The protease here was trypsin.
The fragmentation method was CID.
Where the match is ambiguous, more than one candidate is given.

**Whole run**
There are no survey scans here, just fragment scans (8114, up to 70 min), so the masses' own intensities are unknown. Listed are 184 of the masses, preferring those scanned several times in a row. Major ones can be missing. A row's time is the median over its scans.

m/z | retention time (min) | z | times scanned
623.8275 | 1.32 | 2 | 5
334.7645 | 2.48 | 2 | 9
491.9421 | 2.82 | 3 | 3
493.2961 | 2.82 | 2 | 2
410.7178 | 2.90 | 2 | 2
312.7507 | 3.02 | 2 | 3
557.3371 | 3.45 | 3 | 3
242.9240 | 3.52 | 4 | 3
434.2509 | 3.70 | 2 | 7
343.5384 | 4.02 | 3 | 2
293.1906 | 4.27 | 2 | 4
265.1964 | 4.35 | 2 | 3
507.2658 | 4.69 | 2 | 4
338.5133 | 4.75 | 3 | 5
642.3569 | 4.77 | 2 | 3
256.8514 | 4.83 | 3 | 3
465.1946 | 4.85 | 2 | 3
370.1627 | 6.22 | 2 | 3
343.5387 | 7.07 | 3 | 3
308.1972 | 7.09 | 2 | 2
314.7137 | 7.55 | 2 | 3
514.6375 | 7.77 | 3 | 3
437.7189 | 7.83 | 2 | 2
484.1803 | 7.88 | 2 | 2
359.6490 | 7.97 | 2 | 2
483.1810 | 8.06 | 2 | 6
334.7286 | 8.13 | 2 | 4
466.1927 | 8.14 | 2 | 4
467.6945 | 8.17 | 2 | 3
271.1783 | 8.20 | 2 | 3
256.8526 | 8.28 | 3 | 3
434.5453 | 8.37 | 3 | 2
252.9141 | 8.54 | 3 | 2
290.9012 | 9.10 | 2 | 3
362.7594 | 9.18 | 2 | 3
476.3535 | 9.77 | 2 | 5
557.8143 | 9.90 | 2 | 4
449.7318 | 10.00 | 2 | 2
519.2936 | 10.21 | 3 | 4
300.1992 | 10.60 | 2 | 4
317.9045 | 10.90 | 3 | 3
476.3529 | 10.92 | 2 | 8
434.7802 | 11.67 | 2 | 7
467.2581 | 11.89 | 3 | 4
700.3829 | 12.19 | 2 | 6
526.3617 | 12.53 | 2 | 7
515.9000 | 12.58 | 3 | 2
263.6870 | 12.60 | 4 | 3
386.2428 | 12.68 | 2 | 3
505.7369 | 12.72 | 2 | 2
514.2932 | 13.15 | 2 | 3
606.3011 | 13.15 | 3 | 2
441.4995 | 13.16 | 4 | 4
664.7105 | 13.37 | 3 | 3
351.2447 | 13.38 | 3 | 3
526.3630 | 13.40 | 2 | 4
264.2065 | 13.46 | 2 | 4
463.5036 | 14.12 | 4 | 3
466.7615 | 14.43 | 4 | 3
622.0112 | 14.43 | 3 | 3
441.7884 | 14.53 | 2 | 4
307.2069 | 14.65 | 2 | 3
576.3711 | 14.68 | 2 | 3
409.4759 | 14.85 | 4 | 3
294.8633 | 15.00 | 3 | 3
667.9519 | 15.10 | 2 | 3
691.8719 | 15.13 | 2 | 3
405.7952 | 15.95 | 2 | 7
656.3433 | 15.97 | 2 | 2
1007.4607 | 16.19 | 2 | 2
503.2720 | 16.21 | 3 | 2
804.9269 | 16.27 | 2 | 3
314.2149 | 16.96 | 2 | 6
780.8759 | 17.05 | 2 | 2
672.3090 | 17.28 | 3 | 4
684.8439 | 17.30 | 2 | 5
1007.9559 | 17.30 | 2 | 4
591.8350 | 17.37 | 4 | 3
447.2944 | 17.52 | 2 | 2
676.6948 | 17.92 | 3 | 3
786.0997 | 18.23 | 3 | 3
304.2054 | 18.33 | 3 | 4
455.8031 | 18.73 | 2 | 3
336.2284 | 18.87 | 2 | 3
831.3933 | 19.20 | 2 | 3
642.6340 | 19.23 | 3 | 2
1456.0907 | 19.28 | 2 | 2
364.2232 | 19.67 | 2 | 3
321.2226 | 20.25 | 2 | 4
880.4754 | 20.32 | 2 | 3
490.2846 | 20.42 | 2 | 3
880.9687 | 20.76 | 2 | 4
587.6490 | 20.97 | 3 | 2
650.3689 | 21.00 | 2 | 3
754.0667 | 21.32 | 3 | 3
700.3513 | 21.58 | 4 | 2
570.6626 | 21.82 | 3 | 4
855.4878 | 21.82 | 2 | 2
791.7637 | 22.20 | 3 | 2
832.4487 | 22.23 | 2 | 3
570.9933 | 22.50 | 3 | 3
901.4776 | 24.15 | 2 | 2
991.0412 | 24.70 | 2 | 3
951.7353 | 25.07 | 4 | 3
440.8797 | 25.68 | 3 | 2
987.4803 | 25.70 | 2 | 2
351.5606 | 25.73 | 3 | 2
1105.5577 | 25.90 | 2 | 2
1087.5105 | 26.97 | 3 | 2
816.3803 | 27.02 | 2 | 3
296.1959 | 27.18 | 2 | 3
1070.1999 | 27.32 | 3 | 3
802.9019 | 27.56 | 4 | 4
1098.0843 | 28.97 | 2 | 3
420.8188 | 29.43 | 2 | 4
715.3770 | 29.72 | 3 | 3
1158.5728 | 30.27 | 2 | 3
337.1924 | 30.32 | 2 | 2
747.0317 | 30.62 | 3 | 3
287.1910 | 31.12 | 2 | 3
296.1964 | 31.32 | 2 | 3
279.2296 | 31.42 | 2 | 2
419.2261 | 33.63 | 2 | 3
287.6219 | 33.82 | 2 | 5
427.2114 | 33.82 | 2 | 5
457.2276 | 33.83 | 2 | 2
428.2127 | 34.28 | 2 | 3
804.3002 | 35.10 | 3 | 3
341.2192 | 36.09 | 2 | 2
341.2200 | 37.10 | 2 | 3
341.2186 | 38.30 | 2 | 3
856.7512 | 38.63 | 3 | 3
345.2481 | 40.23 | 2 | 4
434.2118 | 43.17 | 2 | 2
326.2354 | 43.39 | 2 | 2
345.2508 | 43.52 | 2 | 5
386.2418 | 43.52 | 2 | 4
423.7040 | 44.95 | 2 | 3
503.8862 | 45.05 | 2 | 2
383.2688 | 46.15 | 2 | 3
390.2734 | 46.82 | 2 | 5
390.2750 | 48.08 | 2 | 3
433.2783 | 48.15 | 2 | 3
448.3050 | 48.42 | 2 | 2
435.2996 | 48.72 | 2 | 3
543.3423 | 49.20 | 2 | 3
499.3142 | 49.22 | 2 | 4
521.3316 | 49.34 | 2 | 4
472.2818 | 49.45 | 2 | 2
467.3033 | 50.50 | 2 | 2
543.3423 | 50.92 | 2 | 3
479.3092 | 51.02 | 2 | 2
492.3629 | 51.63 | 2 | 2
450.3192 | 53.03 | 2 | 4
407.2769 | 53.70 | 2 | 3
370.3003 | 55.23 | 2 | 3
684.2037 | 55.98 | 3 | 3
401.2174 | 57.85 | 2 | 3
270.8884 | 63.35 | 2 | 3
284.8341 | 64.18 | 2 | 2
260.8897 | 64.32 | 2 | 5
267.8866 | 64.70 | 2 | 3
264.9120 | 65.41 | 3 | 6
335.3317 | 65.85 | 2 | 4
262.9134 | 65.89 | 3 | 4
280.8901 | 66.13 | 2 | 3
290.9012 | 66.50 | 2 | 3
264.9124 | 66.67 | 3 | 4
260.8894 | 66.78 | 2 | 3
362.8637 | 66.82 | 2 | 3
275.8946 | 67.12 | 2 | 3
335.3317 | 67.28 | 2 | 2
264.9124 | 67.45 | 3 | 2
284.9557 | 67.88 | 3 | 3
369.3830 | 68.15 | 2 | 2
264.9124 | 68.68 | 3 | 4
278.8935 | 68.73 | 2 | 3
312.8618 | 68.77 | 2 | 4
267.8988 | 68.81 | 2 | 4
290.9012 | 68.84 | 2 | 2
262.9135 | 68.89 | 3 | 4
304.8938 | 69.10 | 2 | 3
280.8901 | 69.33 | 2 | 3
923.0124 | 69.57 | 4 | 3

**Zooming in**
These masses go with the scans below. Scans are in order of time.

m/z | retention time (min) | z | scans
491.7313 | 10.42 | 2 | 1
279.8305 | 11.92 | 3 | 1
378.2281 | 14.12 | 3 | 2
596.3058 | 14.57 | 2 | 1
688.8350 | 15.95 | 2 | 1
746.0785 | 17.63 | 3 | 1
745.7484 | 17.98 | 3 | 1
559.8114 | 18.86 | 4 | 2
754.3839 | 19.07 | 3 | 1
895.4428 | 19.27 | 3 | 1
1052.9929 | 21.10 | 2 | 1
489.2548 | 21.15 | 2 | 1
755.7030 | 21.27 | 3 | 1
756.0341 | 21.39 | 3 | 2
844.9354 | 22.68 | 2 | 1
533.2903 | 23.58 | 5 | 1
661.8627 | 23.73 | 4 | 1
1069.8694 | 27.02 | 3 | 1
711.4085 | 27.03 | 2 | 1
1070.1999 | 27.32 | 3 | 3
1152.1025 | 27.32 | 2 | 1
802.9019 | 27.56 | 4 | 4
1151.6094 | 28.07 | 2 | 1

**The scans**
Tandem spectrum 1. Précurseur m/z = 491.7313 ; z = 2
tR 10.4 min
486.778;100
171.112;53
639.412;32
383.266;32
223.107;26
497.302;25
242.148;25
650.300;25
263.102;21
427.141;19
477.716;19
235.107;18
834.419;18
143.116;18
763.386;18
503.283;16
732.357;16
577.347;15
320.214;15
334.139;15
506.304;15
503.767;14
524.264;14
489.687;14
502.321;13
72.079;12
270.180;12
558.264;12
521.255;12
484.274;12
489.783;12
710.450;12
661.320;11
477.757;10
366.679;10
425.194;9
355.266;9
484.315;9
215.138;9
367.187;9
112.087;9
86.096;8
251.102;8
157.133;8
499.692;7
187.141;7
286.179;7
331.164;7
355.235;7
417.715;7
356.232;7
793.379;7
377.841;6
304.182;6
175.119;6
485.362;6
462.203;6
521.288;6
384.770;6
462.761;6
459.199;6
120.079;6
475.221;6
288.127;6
Call: SYAHVFCR (likely, 75%) or none of these (long shot, 25%)
Identified fragments:
175.119  y1
425.194  y3
524.264  y4
661.320  y5
331.164  y5^2
732.357  y6
366.679  y6^2
251.102  b2
459.199  b4
558.264  b5
223.107  a2
72.079  imm V
112.087  imm R-NH3
120.079  imm F

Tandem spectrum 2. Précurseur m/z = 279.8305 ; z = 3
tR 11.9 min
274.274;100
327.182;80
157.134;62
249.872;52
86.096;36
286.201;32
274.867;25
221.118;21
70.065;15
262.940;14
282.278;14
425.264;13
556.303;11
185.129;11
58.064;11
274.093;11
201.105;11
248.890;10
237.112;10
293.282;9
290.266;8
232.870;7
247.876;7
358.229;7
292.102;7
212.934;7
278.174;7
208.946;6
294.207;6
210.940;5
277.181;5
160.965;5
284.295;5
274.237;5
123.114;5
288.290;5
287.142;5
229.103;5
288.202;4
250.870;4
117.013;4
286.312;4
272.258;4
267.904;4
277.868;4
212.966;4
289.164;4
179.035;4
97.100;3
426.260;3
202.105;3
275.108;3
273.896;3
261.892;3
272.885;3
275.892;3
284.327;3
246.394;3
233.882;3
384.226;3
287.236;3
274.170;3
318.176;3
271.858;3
Call: ALPMHIR (very likely, 90%)
Identified fragments:
288.202  y2
425.264  y3
556.303  y4
327.182  y5^2
185.129  b2
157.134  a2
70.065  imm P
86.096  imm L/I

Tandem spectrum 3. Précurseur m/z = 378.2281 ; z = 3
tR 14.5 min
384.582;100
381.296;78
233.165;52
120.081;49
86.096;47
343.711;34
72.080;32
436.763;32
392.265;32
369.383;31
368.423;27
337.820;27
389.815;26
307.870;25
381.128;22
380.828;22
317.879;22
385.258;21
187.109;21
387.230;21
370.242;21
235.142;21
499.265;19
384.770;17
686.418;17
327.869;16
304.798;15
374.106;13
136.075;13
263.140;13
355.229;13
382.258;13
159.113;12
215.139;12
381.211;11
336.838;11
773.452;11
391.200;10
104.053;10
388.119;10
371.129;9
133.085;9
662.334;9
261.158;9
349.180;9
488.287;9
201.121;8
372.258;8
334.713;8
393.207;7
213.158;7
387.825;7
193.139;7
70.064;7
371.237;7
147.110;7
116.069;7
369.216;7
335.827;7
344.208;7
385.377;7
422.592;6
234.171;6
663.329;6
Call: FIVSPSNLKK (likely, 75%) or none of these (long shot, 25%)
Identified fragments:
686.418  y6
343.711  y6^2
773.452  y7
387.230  y7^2
436.763  y8^2
261.158  b2
334.713  y6-H2O^2
233.165  a2
70.064  imm P
72.080  imm V
86.096  imm L/I
120.081  imm F

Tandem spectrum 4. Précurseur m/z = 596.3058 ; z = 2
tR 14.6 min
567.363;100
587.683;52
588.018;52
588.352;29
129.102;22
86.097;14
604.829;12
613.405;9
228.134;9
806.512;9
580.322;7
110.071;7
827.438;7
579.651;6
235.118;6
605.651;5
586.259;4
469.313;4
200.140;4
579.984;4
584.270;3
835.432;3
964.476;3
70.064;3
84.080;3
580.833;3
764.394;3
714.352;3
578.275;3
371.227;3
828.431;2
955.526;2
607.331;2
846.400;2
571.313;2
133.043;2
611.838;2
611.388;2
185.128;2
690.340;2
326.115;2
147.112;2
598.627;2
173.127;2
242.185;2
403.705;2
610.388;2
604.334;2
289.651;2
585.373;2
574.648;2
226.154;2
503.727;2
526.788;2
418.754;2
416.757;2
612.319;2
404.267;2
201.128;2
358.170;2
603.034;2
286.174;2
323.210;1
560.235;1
Call: NLEASMITNAK (very likely, 90%)
Identified fragments:
147.112  y1
764.394  y7
835.432  y8
964.476  y9
228.134  b2
129.102  y1-H2O
200.140  a2
84.080  imm K-NH3
86.097  imm L/I

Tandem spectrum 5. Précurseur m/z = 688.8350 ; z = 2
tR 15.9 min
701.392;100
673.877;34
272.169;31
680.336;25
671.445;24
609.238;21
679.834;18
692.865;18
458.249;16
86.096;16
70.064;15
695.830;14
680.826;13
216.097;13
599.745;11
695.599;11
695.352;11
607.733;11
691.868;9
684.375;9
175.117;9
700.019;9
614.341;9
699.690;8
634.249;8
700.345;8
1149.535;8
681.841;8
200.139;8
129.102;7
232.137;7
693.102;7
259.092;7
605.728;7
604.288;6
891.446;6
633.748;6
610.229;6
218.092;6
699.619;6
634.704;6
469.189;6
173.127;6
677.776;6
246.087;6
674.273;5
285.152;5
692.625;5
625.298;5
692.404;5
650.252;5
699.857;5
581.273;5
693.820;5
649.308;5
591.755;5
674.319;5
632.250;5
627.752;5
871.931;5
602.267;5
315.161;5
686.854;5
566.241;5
Call: QVEEYNGVWPR (near certain, 99%)
Identified fragments:
175.117  y1
272.169  y2
458.249  y3
614.341  y5
891.446  y7
1149.535  y9
469.189  b4-NH3
632.250  b5-NH3
200.139  a2
679.834  prec-H2O^2
70.064  imm P
680.336  prec-H2O^2 M+1

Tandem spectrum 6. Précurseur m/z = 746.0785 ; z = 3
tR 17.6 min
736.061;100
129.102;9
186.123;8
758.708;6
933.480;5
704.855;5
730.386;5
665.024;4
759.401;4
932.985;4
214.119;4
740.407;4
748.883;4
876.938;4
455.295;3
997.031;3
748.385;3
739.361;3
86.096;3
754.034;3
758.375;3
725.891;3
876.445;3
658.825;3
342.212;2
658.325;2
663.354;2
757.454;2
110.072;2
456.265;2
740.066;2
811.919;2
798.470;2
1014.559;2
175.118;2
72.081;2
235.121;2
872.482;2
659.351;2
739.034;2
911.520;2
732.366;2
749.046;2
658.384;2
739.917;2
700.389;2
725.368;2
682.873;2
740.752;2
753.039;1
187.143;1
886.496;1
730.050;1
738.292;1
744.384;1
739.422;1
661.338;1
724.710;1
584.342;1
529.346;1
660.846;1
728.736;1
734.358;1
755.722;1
Call: HPIKHQGLPQEVLNEN(+0.98)LLR (long shot, 30%) or HPIKHQGLPQEVLN(+0.98)ENLLR (long shot, 25%) or none of these (toss-up, 45%)
The doubt is over which residue is modified.
Identified fragments under the best match:
175.118  y1
759.401  y6
872.482  y7
663.354  y11^2
700.389  y18^3
235.121  b2
911.520  b8
456.265  b8^2
682.873  b12^2
739.422  b13^2
740.066  prec-H2O^3
740.407  prec-NH3^3
72.081  imm V
86.096  imm L/I
110.072  imm H
739.917  b13^2 M+1

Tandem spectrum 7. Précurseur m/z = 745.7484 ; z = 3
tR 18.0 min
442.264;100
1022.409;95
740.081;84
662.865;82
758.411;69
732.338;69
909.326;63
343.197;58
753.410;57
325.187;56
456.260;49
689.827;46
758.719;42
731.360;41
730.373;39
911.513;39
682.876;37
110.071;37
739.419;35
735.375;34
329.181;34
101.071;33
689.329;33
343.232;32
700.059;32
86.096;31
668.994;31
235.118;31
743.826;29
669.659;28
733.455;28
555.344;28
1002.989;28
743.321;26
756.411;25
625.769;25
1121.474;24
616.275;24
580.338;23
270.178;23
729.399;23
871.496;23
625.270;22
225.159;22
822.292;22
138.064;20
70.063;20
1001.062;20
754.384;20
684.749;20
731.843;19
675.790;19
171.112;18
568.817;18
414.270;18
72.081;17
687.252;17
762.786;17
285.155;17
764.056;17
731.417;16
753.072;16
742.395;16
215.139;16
Call: HPIKHQGLPQEVLNENLLR (very likely, 90%)
Identified fragments:
758.411  y6
871.496  y7
662.865  y11^2
1001.062  y17^2
700.059  y18^3
235.118  b2
911.513  b8
456.260  b8^2
568.817  b10^2
682.876  b12^2
739.419  b13^2
740.081  prec-NH3^3
70.063  imm P
72.081  imm V
86.096  imm L/I
101.071  imm Q
110.071  imm H

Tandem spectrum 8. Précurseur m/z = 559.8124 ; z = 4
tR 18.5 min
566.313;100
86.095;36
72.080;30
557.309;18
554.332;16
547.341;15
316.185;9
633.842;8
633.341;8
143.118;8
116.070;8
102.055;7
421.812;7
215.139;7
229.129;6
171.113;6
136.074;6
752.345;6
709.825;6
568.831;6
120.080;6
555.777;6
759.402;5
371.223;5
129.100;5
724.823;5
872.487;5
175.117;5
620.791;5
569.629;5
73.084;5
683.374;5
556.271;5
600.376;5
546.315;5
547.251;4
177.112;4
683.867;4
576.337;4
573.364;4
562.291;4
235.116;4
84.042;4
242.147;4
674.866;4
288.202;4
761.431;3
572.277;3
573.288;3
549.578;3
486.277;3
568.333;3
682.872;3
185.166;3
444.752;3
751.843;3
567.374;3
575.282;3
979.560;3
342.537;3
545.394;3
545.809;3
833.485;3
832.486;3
Call: HPIKHQGLPQEVLNEN(+0.98)LLR (long shot, 25%) or HPIKHQGLPQEVLN(+0.98)ENLLR (long shot, 25%) or none of these (toss-up, 50%)
The doubt is over which residue is modified.
Identified fragments under the best match:
175.117  y1
288.202  y2
759.402  y6
872.487  y7
486.277  y8^2
235.116  b2
568.831  b10^2
633.341  b11^2
682.872  b12^2
72.080  imm V
86.095  imm L/I
102.055  imm E
73.084  imm V M+1
633.842  b11^2 M+1
683.374  b12^2 M+1

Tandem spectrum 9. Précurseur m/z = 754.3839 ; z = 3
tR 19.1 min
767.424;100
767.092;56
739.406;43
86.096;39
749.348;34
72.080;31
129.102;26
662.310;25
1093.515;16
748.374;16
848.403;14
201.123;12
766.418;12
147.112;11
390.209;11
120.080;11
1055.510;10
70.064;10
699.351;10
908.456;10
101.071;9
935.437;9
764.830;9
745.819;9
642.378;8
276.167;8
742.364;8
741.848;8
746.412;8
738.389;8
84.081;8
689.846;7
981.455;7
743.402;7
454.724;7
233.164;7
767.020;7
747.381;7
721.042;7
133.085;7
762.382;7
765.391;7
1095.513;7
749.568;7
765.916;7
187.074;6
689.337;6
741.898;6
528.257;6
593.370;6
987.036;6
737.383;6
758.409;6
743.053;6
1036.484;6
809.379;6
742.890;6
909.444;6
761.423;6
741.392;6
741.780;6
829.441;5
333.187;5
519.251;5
Call: IDHTNEVVFLGTSVSGEAETR (very likely, 90%)
Identified fragments:
276.167  y2
662.310  y6
749.348  y7
848.403  y8
935.437  y9
1036.484  y10
1093.515  y11
809.379  b7
908.456  b8
454.724  b8^2
1055.510  b9
528.257  b9^2
519.251  b9-H2O^2
201.123  a2
748.374  prec-H2O^3
72.080  imm V
86.096  imm L/I
120.080  imm F

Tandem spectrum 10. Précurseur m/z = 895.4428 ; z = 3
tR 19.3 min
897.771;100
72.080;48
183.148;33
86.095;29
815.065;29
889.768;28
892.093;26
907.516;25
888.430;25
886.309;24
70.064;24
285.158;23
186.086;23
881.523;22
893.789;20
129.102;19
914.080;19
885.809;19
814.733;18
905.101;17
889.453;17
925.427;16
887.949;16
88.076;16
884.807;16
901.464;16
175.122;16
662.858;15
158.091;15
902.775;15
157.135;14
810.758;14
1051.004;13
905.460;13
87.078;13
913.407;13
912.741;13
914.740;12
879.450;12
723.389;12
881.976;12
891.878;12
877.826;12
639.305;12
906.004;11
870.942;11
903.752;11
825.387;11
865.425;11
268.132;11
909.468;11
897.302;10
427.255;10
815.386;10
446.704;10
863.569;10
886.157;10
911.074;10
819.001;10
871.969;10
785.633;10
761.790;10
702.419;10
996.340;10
Call: IETLQHIVLNNQQDFHDDVSYR (toss-up, 40%) or none of these (toss-up, 60%)
Identified fragments:
175.122  y1
639.305  y5
925.427  y15^2
814.733  y20^3
158.091  y1-NH3
889.453  prec-H2O^3
889.768  prec-NH3^3
72.080  imm V
86.095  imm L/I
815.065  y20^3 M+1

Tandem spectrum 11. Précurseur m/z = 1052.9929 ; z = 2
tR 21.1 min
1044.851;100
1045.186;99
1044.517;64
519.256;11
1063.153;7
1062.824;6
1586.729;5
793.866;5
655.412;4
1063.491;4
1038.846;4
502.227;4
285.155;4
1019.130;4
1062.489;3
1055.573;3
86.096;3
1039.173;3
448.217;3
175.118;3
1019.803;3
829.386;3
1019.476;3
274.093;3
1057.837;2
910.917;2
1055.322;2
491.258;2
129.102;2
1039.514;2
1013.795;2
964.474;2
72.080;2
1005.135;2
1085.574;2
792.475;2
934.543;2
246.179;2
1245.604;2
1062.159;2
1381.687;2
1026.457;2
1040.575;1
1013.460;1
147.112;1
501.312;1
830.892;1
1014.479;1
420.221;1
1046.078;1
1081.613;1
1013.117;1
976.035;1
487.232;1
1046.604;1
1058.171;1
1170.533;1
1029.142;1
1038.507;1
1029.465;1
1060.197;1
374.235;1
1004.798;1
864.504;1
Call: GNIYAPEDC(+57.02)PDLC(+57.02)VNIVR (very likely, 90%)
Identified fragments:
175.118  y1
501.312  y4
1085.574  y9
1245.604  y10
1586.729  y13
793.866  y13^2
829.386  y14^2
910.917  y15^2
285.155  b3
448.217  b4
519.256  b5
502.227  b5-NH3
420.221  a4
491.258  a5
72.080  imm V
86.096  imm L/I

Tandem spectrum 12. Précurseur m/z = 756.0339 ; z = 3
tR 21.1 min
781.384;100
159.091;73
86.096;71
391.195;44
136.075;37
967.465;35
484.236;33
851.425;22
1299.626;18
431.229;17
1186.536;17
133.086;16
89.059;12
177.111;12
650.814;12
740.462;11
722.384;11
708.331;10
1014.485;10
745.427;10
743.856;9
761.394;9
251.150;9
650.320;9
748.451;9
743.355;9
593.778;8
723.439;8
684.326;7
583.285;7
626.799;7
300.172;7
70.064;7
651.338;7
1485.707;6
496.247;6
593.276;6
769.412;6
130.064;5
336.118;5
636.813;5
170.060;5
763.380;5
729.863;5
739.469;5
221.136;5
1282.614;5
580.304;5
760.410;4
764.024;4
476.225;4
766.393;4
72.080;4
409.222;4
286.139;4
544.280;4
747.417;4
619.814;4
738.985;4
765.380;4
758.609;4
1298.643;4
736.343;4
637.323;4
Call: IHSIEAAEYN(+0.98)GIWPTSSFSR (very likely, 95%)
Identified fragments:
409.222  y3
496.247  y4
583.285  y5
684.326  y6
781.384  y7
391.195  y7^2
967.465  y8
484.236  y8^2
626.799  y11^2
708.331  y12^2
251.150  b2
580.304  b5
651.338  b6
722.384  b7
851.425  b8
1014.485  b9
1186.536  b11
593.778  b11^2
1299.626  b12
650.320  b12^2
1485.707  b13
743.355  b13^2
763.380  y7-H2O
1282.614  b12-NH3
286.139  internal-N(+0.98)GI
300.172  internal-IW
336.118  internal-YN(+0.98)G
70.064  imm P
86.096  imm L/I
136.075  imm Y
159.091  imm W
743.856  b13^2 M+1

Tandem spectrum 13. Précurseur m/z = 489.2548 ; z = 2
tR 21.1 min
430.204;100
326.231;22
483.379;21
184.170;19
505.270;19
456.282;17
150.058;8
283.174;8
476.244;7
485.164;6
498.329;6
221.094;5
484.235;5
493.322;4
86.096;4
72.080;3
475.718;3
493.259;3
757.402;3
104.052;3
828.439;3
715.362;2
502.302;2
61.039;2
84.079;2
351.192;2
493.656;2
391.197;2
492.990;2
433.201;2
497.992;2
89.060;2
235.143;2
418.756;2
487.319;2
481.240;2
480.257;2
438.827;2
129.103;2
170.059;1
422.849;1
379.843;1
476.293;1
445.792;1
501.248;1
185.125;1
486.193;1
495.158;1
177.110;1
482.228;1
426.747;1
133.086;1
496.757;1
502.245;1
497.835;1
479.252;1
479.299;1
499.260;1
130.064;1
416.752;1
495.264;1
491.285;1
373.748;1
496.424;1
Call: VYIHMIAM (long shot, 35%) or none of these (likely, 65%)
Identified fragments:
150.058  y1
221.094  y2
715.362  y6
757.402  b6
828.439  b7
495.264  b4-H2O
235.143  a2
72.080  imm V
86.096  imm L/I
104.052  imm M

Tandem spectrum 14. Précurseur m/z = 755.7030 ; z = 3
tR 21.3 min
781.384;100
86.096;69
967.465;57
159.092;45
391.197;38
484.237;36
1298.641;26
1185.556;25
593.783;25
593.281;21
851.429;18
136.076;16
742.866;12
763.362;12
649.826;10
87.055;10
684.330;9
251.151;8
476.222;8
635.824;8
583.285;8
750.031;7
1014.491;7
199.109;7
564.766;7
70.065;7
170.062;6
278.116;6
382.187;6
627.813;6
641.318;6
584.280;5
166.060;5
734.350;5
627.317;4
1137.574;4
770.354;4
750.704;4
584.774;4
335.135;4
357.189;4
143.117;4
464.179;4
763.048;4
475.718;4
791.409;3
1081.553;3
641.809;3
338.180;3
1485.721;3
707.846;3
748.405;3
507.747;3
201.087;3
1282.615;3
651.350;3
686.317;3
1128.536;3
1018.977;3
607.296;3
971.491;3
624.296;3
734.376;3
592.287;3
Relative to scan 12, the neutral mass is about 0.99 Da lighter. Recurring here: that scan's b8, b9, y5, y6, y7, y7^2, y8 and y8^2. Shifted by that mass, divided by the ion's charge: scan 12's b11 to 1185.556, b11^2 to 593.281, b12 to 1298.641, b12^2 to 649.826, b13^2 to 742.866.
Call: IHSIEAAEYNGIWPTSSFSR (near certain, 99%)
Identified fragments:
583.285  y5
684.330  y6
781.384  y7
391.197  y7^2
967.465  y8
484.237  y8^2
1137.574  y10
707.846  y12^2
251.151  b2
338.180  b3
651.350  b6
851.429  b8
1014.491  b9
507.747  b9^2
1128.536  b10
564.766  b10^2
1185.556  b11
593.281  b11^2
1298.641  b12
649.826  b12^2
742.866  b13^2
382.187  y7-H2O^2
475.718  y8-NH3^2
584.280  b11-H2O^2
584.774  b11-NH3^2
641.318  b12-NH3^2
734.350  b13-NH3^2
750.031  prec-NH3^3
199.109  internal-PT
201.087  internal-EA
278.116  internal-YN
335.135  internal-YNG
464.179  internal-EYNG
70.065  imm P
86.096  imm L/I
87.055  imm N
136.076  imm Y
159.092  imm W
593.783  b11^2 M+1

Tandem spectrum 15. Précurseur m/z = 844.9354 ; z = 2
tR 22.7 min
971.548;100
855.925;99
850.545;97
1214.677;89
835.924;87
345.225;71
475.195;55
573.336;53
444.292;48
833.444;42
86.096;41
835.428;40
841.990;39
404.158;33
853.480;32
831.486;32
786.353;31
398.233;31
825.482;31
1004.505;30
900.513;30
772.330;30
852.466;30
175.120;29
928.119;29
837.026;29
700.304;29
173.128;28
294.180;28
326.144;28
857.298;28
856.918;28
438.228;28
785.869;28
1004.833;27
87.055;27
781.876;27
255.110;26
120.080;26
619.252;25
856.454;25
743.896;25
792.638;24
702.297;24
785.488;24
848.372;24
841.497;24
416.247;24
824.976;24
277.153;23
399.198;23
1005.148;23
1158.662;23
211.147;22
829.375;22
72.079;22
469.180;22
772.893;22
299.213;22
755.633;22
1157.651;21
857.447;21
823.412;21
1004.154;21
Call: MANSAGSVADLVEVGIR (near certain, 99%)
Identified fragments:
175.120  y1
345.225  y3
444.292  y4
573.336  y5
785.488  y7
900.513  y8
971.548  y9
1157.651  y11
1214.677  y12
743.896  y15^2
404.158  b4
475.195  b5
619.252  b7
700.304  b8-H2O
772.330  b9-NH3
835.924  prec-H2O^2
72.079  imm V
86.096  imm L/I
87.055  imm N
1158.662  y11 M+1

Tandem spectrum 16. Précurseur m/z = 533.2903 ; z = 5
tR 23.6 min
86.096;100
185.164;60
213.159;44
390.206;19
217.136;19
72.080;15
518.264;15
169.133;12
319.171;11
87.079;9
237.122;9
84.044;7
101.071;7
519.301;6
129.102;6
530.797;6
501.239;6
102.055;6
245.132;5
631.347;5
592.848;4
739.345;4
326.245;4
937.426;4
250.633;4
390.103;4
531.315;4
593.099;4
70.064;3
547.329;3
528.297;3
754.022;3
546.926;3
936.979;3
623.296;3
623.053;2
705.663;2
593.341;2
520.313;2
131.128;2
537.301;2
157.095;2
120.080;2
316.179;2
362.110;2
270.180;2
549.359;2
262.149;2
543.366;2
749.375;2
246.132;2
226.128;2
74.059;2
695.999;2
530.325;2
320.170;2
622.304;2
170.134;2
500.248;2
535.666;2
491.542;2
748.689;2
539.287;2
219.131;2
Call: IVLMPVHTDADIDKIQLEIQAGSR (very likely, 90%)
Identified fragments:
262.149  y2
319.171  y3
390.206  y4
518.264  y5
631.347  y6
316.179  y6^2
936.979  y17^2
213.159  b2
326.245  b3
539.287  b10^2
501.239  y5-NH3
250.633  y5-H2O^2
185.164  a2
217.136  internal-LM-CO
245.132  internal-LM
70.064  imm P
72.080  imm V
74.059  imm T
84.044  imm E-H2O
86.096  imm L/I
101.071  imm Q
102.055  imm E

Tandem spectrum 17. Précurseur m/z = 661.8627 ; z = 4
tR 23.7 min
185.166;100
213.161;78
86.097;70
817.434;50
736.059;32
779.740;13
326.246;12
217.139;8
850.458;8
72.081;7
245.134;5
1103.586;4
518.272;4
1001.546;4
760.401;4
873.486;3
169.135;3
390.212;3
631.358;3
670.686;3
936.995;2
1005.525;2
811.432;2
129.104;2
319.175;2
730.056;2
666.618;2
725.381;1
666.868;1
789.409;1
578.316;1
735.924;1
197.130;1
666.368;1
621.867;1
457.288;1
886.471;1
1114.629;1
Call: unassigned

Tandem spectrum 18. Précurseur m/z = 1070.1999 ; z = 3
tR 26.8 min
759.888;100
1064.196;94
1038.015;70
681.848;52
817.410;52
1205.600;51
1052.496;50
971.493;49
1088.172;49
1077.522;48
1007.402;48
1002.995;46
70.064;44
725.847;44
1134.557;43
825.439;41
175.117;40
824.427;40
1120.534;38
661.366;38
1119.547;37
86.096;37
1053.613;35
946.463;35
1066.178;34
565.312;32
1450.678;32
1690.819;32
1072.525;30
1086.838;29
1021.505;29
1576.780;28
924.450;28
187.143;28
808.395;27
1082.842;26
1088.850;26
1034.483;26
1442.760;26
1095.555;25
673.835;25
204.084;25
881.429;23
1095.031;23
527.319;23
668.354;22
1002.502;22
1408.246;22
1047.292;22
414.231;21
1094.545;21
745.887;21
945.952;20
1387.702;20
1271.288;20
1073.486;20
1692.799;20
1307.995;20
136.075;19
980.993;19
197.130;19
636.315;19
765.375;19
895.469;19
Call: EGIHAQQKEPMIGVN(+0.98)QELAYFYPELFR (very likely, 85%) or EGIHAQQKEPMIGVNQ(+0.98)ELAYFYPELFR (long shot, 10%)
The doubt is over which residue is modified.
Identified fragments under the best match:
175.117  y1
661.366  y5
824.427  y6
971.493  y7
1134.557  y8
1205.600  y9
1690.819  y13
1094.545  y18^2
636.315  b6
1021.505  b9
681.848  b12^2
759.888  b14^2
817.410  b15^2
881.429  b16^2
945.952  b17^2
1002.502  b18^2
1038.015  b19^2
1119.547  b20^2
808.395  b15-H2O^2
1064.196  prec-H2O^3
70.064  imm P
86.096  imm L/I
136.075  imm Y
1002.995  b18^2 M+1

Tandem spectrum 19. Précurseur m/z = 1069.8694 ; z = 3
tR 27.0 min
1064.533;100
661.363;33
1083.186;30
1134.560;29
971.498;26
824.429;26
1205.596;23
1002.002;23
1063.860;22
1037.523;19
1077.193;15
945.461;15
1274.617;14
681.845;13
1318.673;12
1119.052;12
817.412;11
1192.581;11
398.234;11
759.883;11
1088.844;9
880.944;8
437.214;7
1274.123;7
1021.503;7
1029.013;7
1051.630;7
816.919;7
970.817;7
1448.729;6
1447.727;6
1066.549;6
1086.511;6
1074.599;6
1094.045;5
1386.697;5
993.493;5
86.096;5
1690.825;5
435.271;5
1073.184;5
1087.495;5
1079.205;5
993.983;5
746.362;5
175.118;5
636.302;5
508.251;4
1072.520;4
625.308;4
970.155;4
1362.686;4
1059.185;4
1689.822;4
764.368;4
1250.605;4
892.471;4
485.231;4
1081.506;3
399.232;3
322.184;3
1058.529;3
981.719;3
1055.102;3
Compared with scan 18, this peptide measures about 0.99 Da lighter. The peaks in common include that scan's b12^2, b14^2, y1, y5, y6, y7, y8 and y9. Moved by the same mass, divided by the ion's charge: that scan's b15^2 to 816.919, b16^2 to 880.944, b17^2 to 945.461, b18^2 to 1002.002, b19^2 to 1037.523.
Call: EGIHAQQKEPMIGVNQELAYFYPELFR (near certain, 99%)
Identified fragments:
175.118  y1
322.184  y2
435.271  y3
661.363  y5
824.429  y6
971.498  y7
1134.560  y8
1205.596  y9
1318.673  y10
1447.727  y11
1689.822  y13
1094.045  y18^2
970.155  y24^3
437.214  b4
508.251  b5
636.302  b6
764.368  b7
892.471  b8
1021.503  b9
625.308  b11^2
1362.686  b12
681.845  b12^2
759.883  b14^2
816.919  b15^2
880.944  b16^2
945.461  b17^2
1002.002  b18^2
1037.523  b19^2
1119.052  b20^2
1192.581  b21^2
1274.123  b22^2
746.362  b7-H2O
993.493  b18-NH3^2
1029.013  b19-NH3^2
1063.860  prec-H2O^3
86.096  imm L/I
1274.617  b22^2 M+1
1448.729  y11 M+1
1690.825  y13 M+1

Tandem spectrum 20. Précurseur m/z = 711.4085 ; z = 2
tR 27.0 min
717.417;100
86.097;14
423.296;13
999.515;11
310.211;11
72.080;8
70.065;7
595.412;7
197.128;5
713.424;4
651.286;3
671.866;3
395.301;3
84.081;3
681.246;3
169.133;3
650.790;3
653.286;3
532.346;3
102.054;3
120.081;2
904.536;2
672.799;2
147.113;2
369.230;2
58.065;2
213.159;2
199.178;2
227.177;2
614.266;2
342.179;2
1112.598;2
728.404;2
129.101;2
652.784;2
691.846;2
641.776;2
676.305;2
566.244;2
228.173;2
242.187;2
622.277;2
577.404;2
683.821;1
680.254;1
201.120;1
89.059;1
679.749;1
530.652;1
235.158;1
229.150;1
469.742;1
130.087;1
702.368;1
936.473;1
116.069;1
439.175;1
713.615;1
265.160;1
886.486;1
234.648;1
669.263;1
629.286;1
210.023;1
Call: PVLLPEAVPDIMK (long shot, 35%) or none of these (likely, 65%)
Identified fragments:
147.113  y1
999.515  y9
1112.598  y10
197.128  b2
310.211  b3
423.296  b4
129.101  y1-H2O
130.087  y1-NH3
169.133  a2
395.301  a4
70.065  imm P
72.080  imm V
84.081  imm K-NH3
86.097  imm L/I
102.054  imm E

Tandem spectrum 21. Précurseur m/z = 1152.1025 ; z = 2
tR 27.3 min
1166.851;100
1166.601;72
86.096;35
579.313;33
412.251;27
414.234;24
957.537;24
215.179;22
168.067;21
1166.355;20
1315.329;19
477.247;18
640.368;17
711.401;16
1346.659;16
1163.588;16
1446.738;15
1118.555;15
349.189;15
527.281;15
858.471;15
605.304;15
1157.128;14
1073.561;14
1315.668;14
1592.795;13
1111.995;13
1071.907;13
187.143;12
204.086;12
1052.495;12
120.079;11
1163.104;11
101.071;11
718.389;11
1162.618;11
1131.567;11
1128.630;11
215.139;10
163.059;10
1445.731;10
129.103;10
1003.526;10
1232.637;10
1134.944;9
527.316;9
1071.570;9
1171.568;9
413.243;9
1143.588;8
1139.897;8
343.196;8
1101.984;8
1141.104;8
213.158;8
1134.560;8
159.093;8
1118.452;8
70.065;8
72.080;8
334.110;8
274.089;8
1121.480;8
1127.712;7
Call: VLGQEIAFVDIDN(+0.98)GIIQQAMK (very likely, 95%)
Identified fragments:
349.189  y3
477.247  y4
605.304  y5
718.389  y6
1003.526  y9
1118.555  y10
1346.659  y12
1445.731  y13
1592.795  y14
213.158  b2
527.281  b5
640.368  b6
711.401  b7
858.471  b8
957.537  b9
129.103  y1-H2O
1143.588  prec-NH3^2
412.251  internal-GIIQ
72.080  imm V
86.096  imm L/I
101.071  imm Q
120.079  imm F
1446.738  y13 M+1

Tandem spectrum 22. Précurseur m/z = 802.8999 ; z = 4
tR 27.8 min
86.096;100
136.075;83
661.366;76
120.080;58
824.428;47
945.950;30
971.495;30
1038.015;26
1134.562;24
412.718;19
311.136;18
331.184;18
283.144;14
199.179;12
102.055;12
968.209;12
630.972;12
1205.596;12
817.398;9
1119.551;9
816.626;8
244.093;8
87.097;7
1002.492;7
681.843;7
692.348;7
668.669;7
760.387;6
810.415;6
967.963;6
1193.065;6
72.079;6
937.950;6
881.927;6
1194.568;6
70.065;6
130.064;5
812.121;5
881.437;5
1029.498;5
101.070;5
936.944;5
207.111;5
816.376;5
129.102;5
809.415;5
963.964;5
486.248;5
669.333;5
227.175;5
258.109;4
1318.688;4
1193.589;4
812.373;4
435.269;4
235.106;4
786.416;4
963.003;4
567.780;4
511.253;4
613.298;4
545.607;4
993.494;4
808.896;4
Same neutral mass as scan 18, in a different charge state. Shared peaks include that scan's b18^2, b19^2, b20^2, y5, y6, y7, y8 and y9.
Call: EGIHAQQKEPMIGVN(+0.98)QELAYFYPELFR (likely, 80%) or none of these (long shot, 20%)
Identified fragments:
435.269  y3
661.366  y5
331.184  y5^2
824.428  y6
412.718  y6^2
971.495  y7
486.248  y7^2
1134.562  y8
567.780  y8^2
1205.596  y9
1318.688  y10
511.253  b9^2
681.843  b12^2
817.398  b15^2
881.437  b16^2
945.950  b17^2
630.972  b17^3
1002.492  b18^2
668.669  b18^3
1038.015  b19^2
692.348  b19^3
1119.551  b20^2
1193.065  b21^2
808.896  b15-NH3^2
936.944  b17-H2O^2
993.494  b18-H2O^2
1029.498  b19-NH3^2
102.055  a1
207.111  internal-AY-CO
235.106  internal-AY
244.093  internal-N(+0.98)Q
258.109  internal-QE
283.144  internal-YF-CO
311.136  internal-YF
613.298  internal-PMIGVN(+0.98)
70.065  imm P
72.079  imm V
86.096  imm L/I
101.070  imm Q
120.080  imm F
136.075  imm Y

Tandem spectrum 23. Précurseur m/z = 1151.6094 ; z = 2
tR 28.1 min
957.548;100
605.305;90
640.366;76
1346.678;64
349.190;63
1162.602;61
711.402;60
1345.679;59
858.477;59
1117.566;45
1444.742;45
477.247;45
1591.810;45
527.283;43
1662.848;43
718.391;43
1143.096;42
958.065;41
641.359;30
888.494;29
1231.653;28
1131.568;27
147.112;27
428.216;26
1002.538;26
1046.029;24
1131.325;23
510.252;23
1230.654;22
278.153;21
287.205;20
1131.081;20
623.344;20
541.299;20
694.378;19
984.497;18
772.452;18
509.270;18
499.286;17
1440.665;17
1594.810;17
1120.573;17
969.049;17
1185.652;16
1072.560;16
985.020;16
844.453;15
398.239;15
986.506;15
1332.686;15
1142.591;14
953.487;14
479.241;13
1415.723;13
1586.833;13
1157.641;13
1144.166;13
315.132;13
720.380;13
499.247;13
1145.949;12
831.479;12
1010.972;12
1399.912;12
Relative to scan 21, the neutral mass is about 0.99 Da lighter. Recurring here: scan 21's b6, b7, b8, b9, y3, y4, y5 and y6. Moved by the same mass: scan 21's y9 to 1002.538, y10 to 1117.566, y12 to 1345.679, y13 to 1444.742, y14 to 1591.810.
Call: VLGQEIAFVDIDNGIIQQAMK (near certain, 99%)
Identified fragments:
147.112  y1
278.153  y2
349.190  y3
477.247  y4
605.305  y5
718.391  y6
831.479  y7
888.494  y8
1002.538  y9
1117.566  y10
1230.654  y11
1345.679  y12
1444.742  y13
1591.810  y14
1662.848  y15
398.239  b4
527.283  b5
640.366  b6
711.402  b7
858.477  b8
957.548  b9
1072.560  b10
1185.652  b11
509.270  b5-H2O
510.252  b5-NH3
623.344  b6-NH3
694.378  b7-NH3
499.286  a5
1142.591  prec-H2O^2
1143.096  prec-NH3^2
428.216  internal-LGQE
1231.653  y11 M+1
1346.678  y12 M+1

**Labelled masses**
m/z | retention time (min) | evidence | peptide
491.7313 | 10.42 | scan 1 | SYAHVFCR (uncertain)
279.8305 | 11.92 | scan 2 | ALPMHIR
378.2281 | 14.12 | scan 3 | FIVSPSNLKK (uncertain)
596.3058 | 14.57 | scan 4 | NLEASMITNAK
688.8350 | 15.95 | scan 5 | QVEEYNGVWPR
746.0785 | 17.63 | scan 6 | HPIKHQGLPQEVLNEN(+0.98)LLR (only a guess)
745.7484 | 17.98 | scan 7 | HPIKHQGLPQEVLNENLLR
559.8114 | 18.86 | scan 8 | HPIKHQGLPQEVLNEN(+0.98)LLR (only a guess)
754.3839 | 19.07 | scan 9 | IDHTNEVVFLGTSVSGEAETR
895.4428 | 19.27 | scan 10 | IETLQHIVLNNQQDFHDDVSYR (only a guess)
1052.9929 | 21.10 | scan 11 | GNIYAPEDC(+57.02)PDLC(+57.02)VNIVR
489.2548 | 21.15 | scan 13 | VYIHMIAM (only a guess)
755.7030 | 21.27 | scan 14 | IHSIEAAEYNGIWPTSSFSR
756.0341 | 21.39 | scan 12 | IHSIEAAEYN(+0.98)GIWPTSSFSR
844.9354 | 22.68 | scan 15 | MANSAGSVADLVEVGIR
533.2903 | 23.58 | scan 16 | IVLMPVHTDADIDKIQLEIQAGSR
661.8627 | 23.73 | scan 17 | no label
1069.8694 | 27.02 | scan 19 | EGIHAQQKEPMIGVNQELAYFYPELFR
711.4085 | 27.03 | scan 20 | PVLLPEAVPDIMK (only a guess)
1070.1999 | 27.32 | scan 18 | EGIHAQQKEPMIGVN(+0.98)QELAYFYPELFR (site uncertain)
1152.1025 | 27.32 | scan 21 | VLGQEIAFVDIDN(+0.98)GIIQQAMK
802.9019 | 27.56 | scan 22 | EGIHAQQKEPMIGVN(+0.98)QELAYFYPELFR (uncertain)
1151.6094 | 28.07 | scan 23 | VLGQEIAFVDIDNGIIQQAMK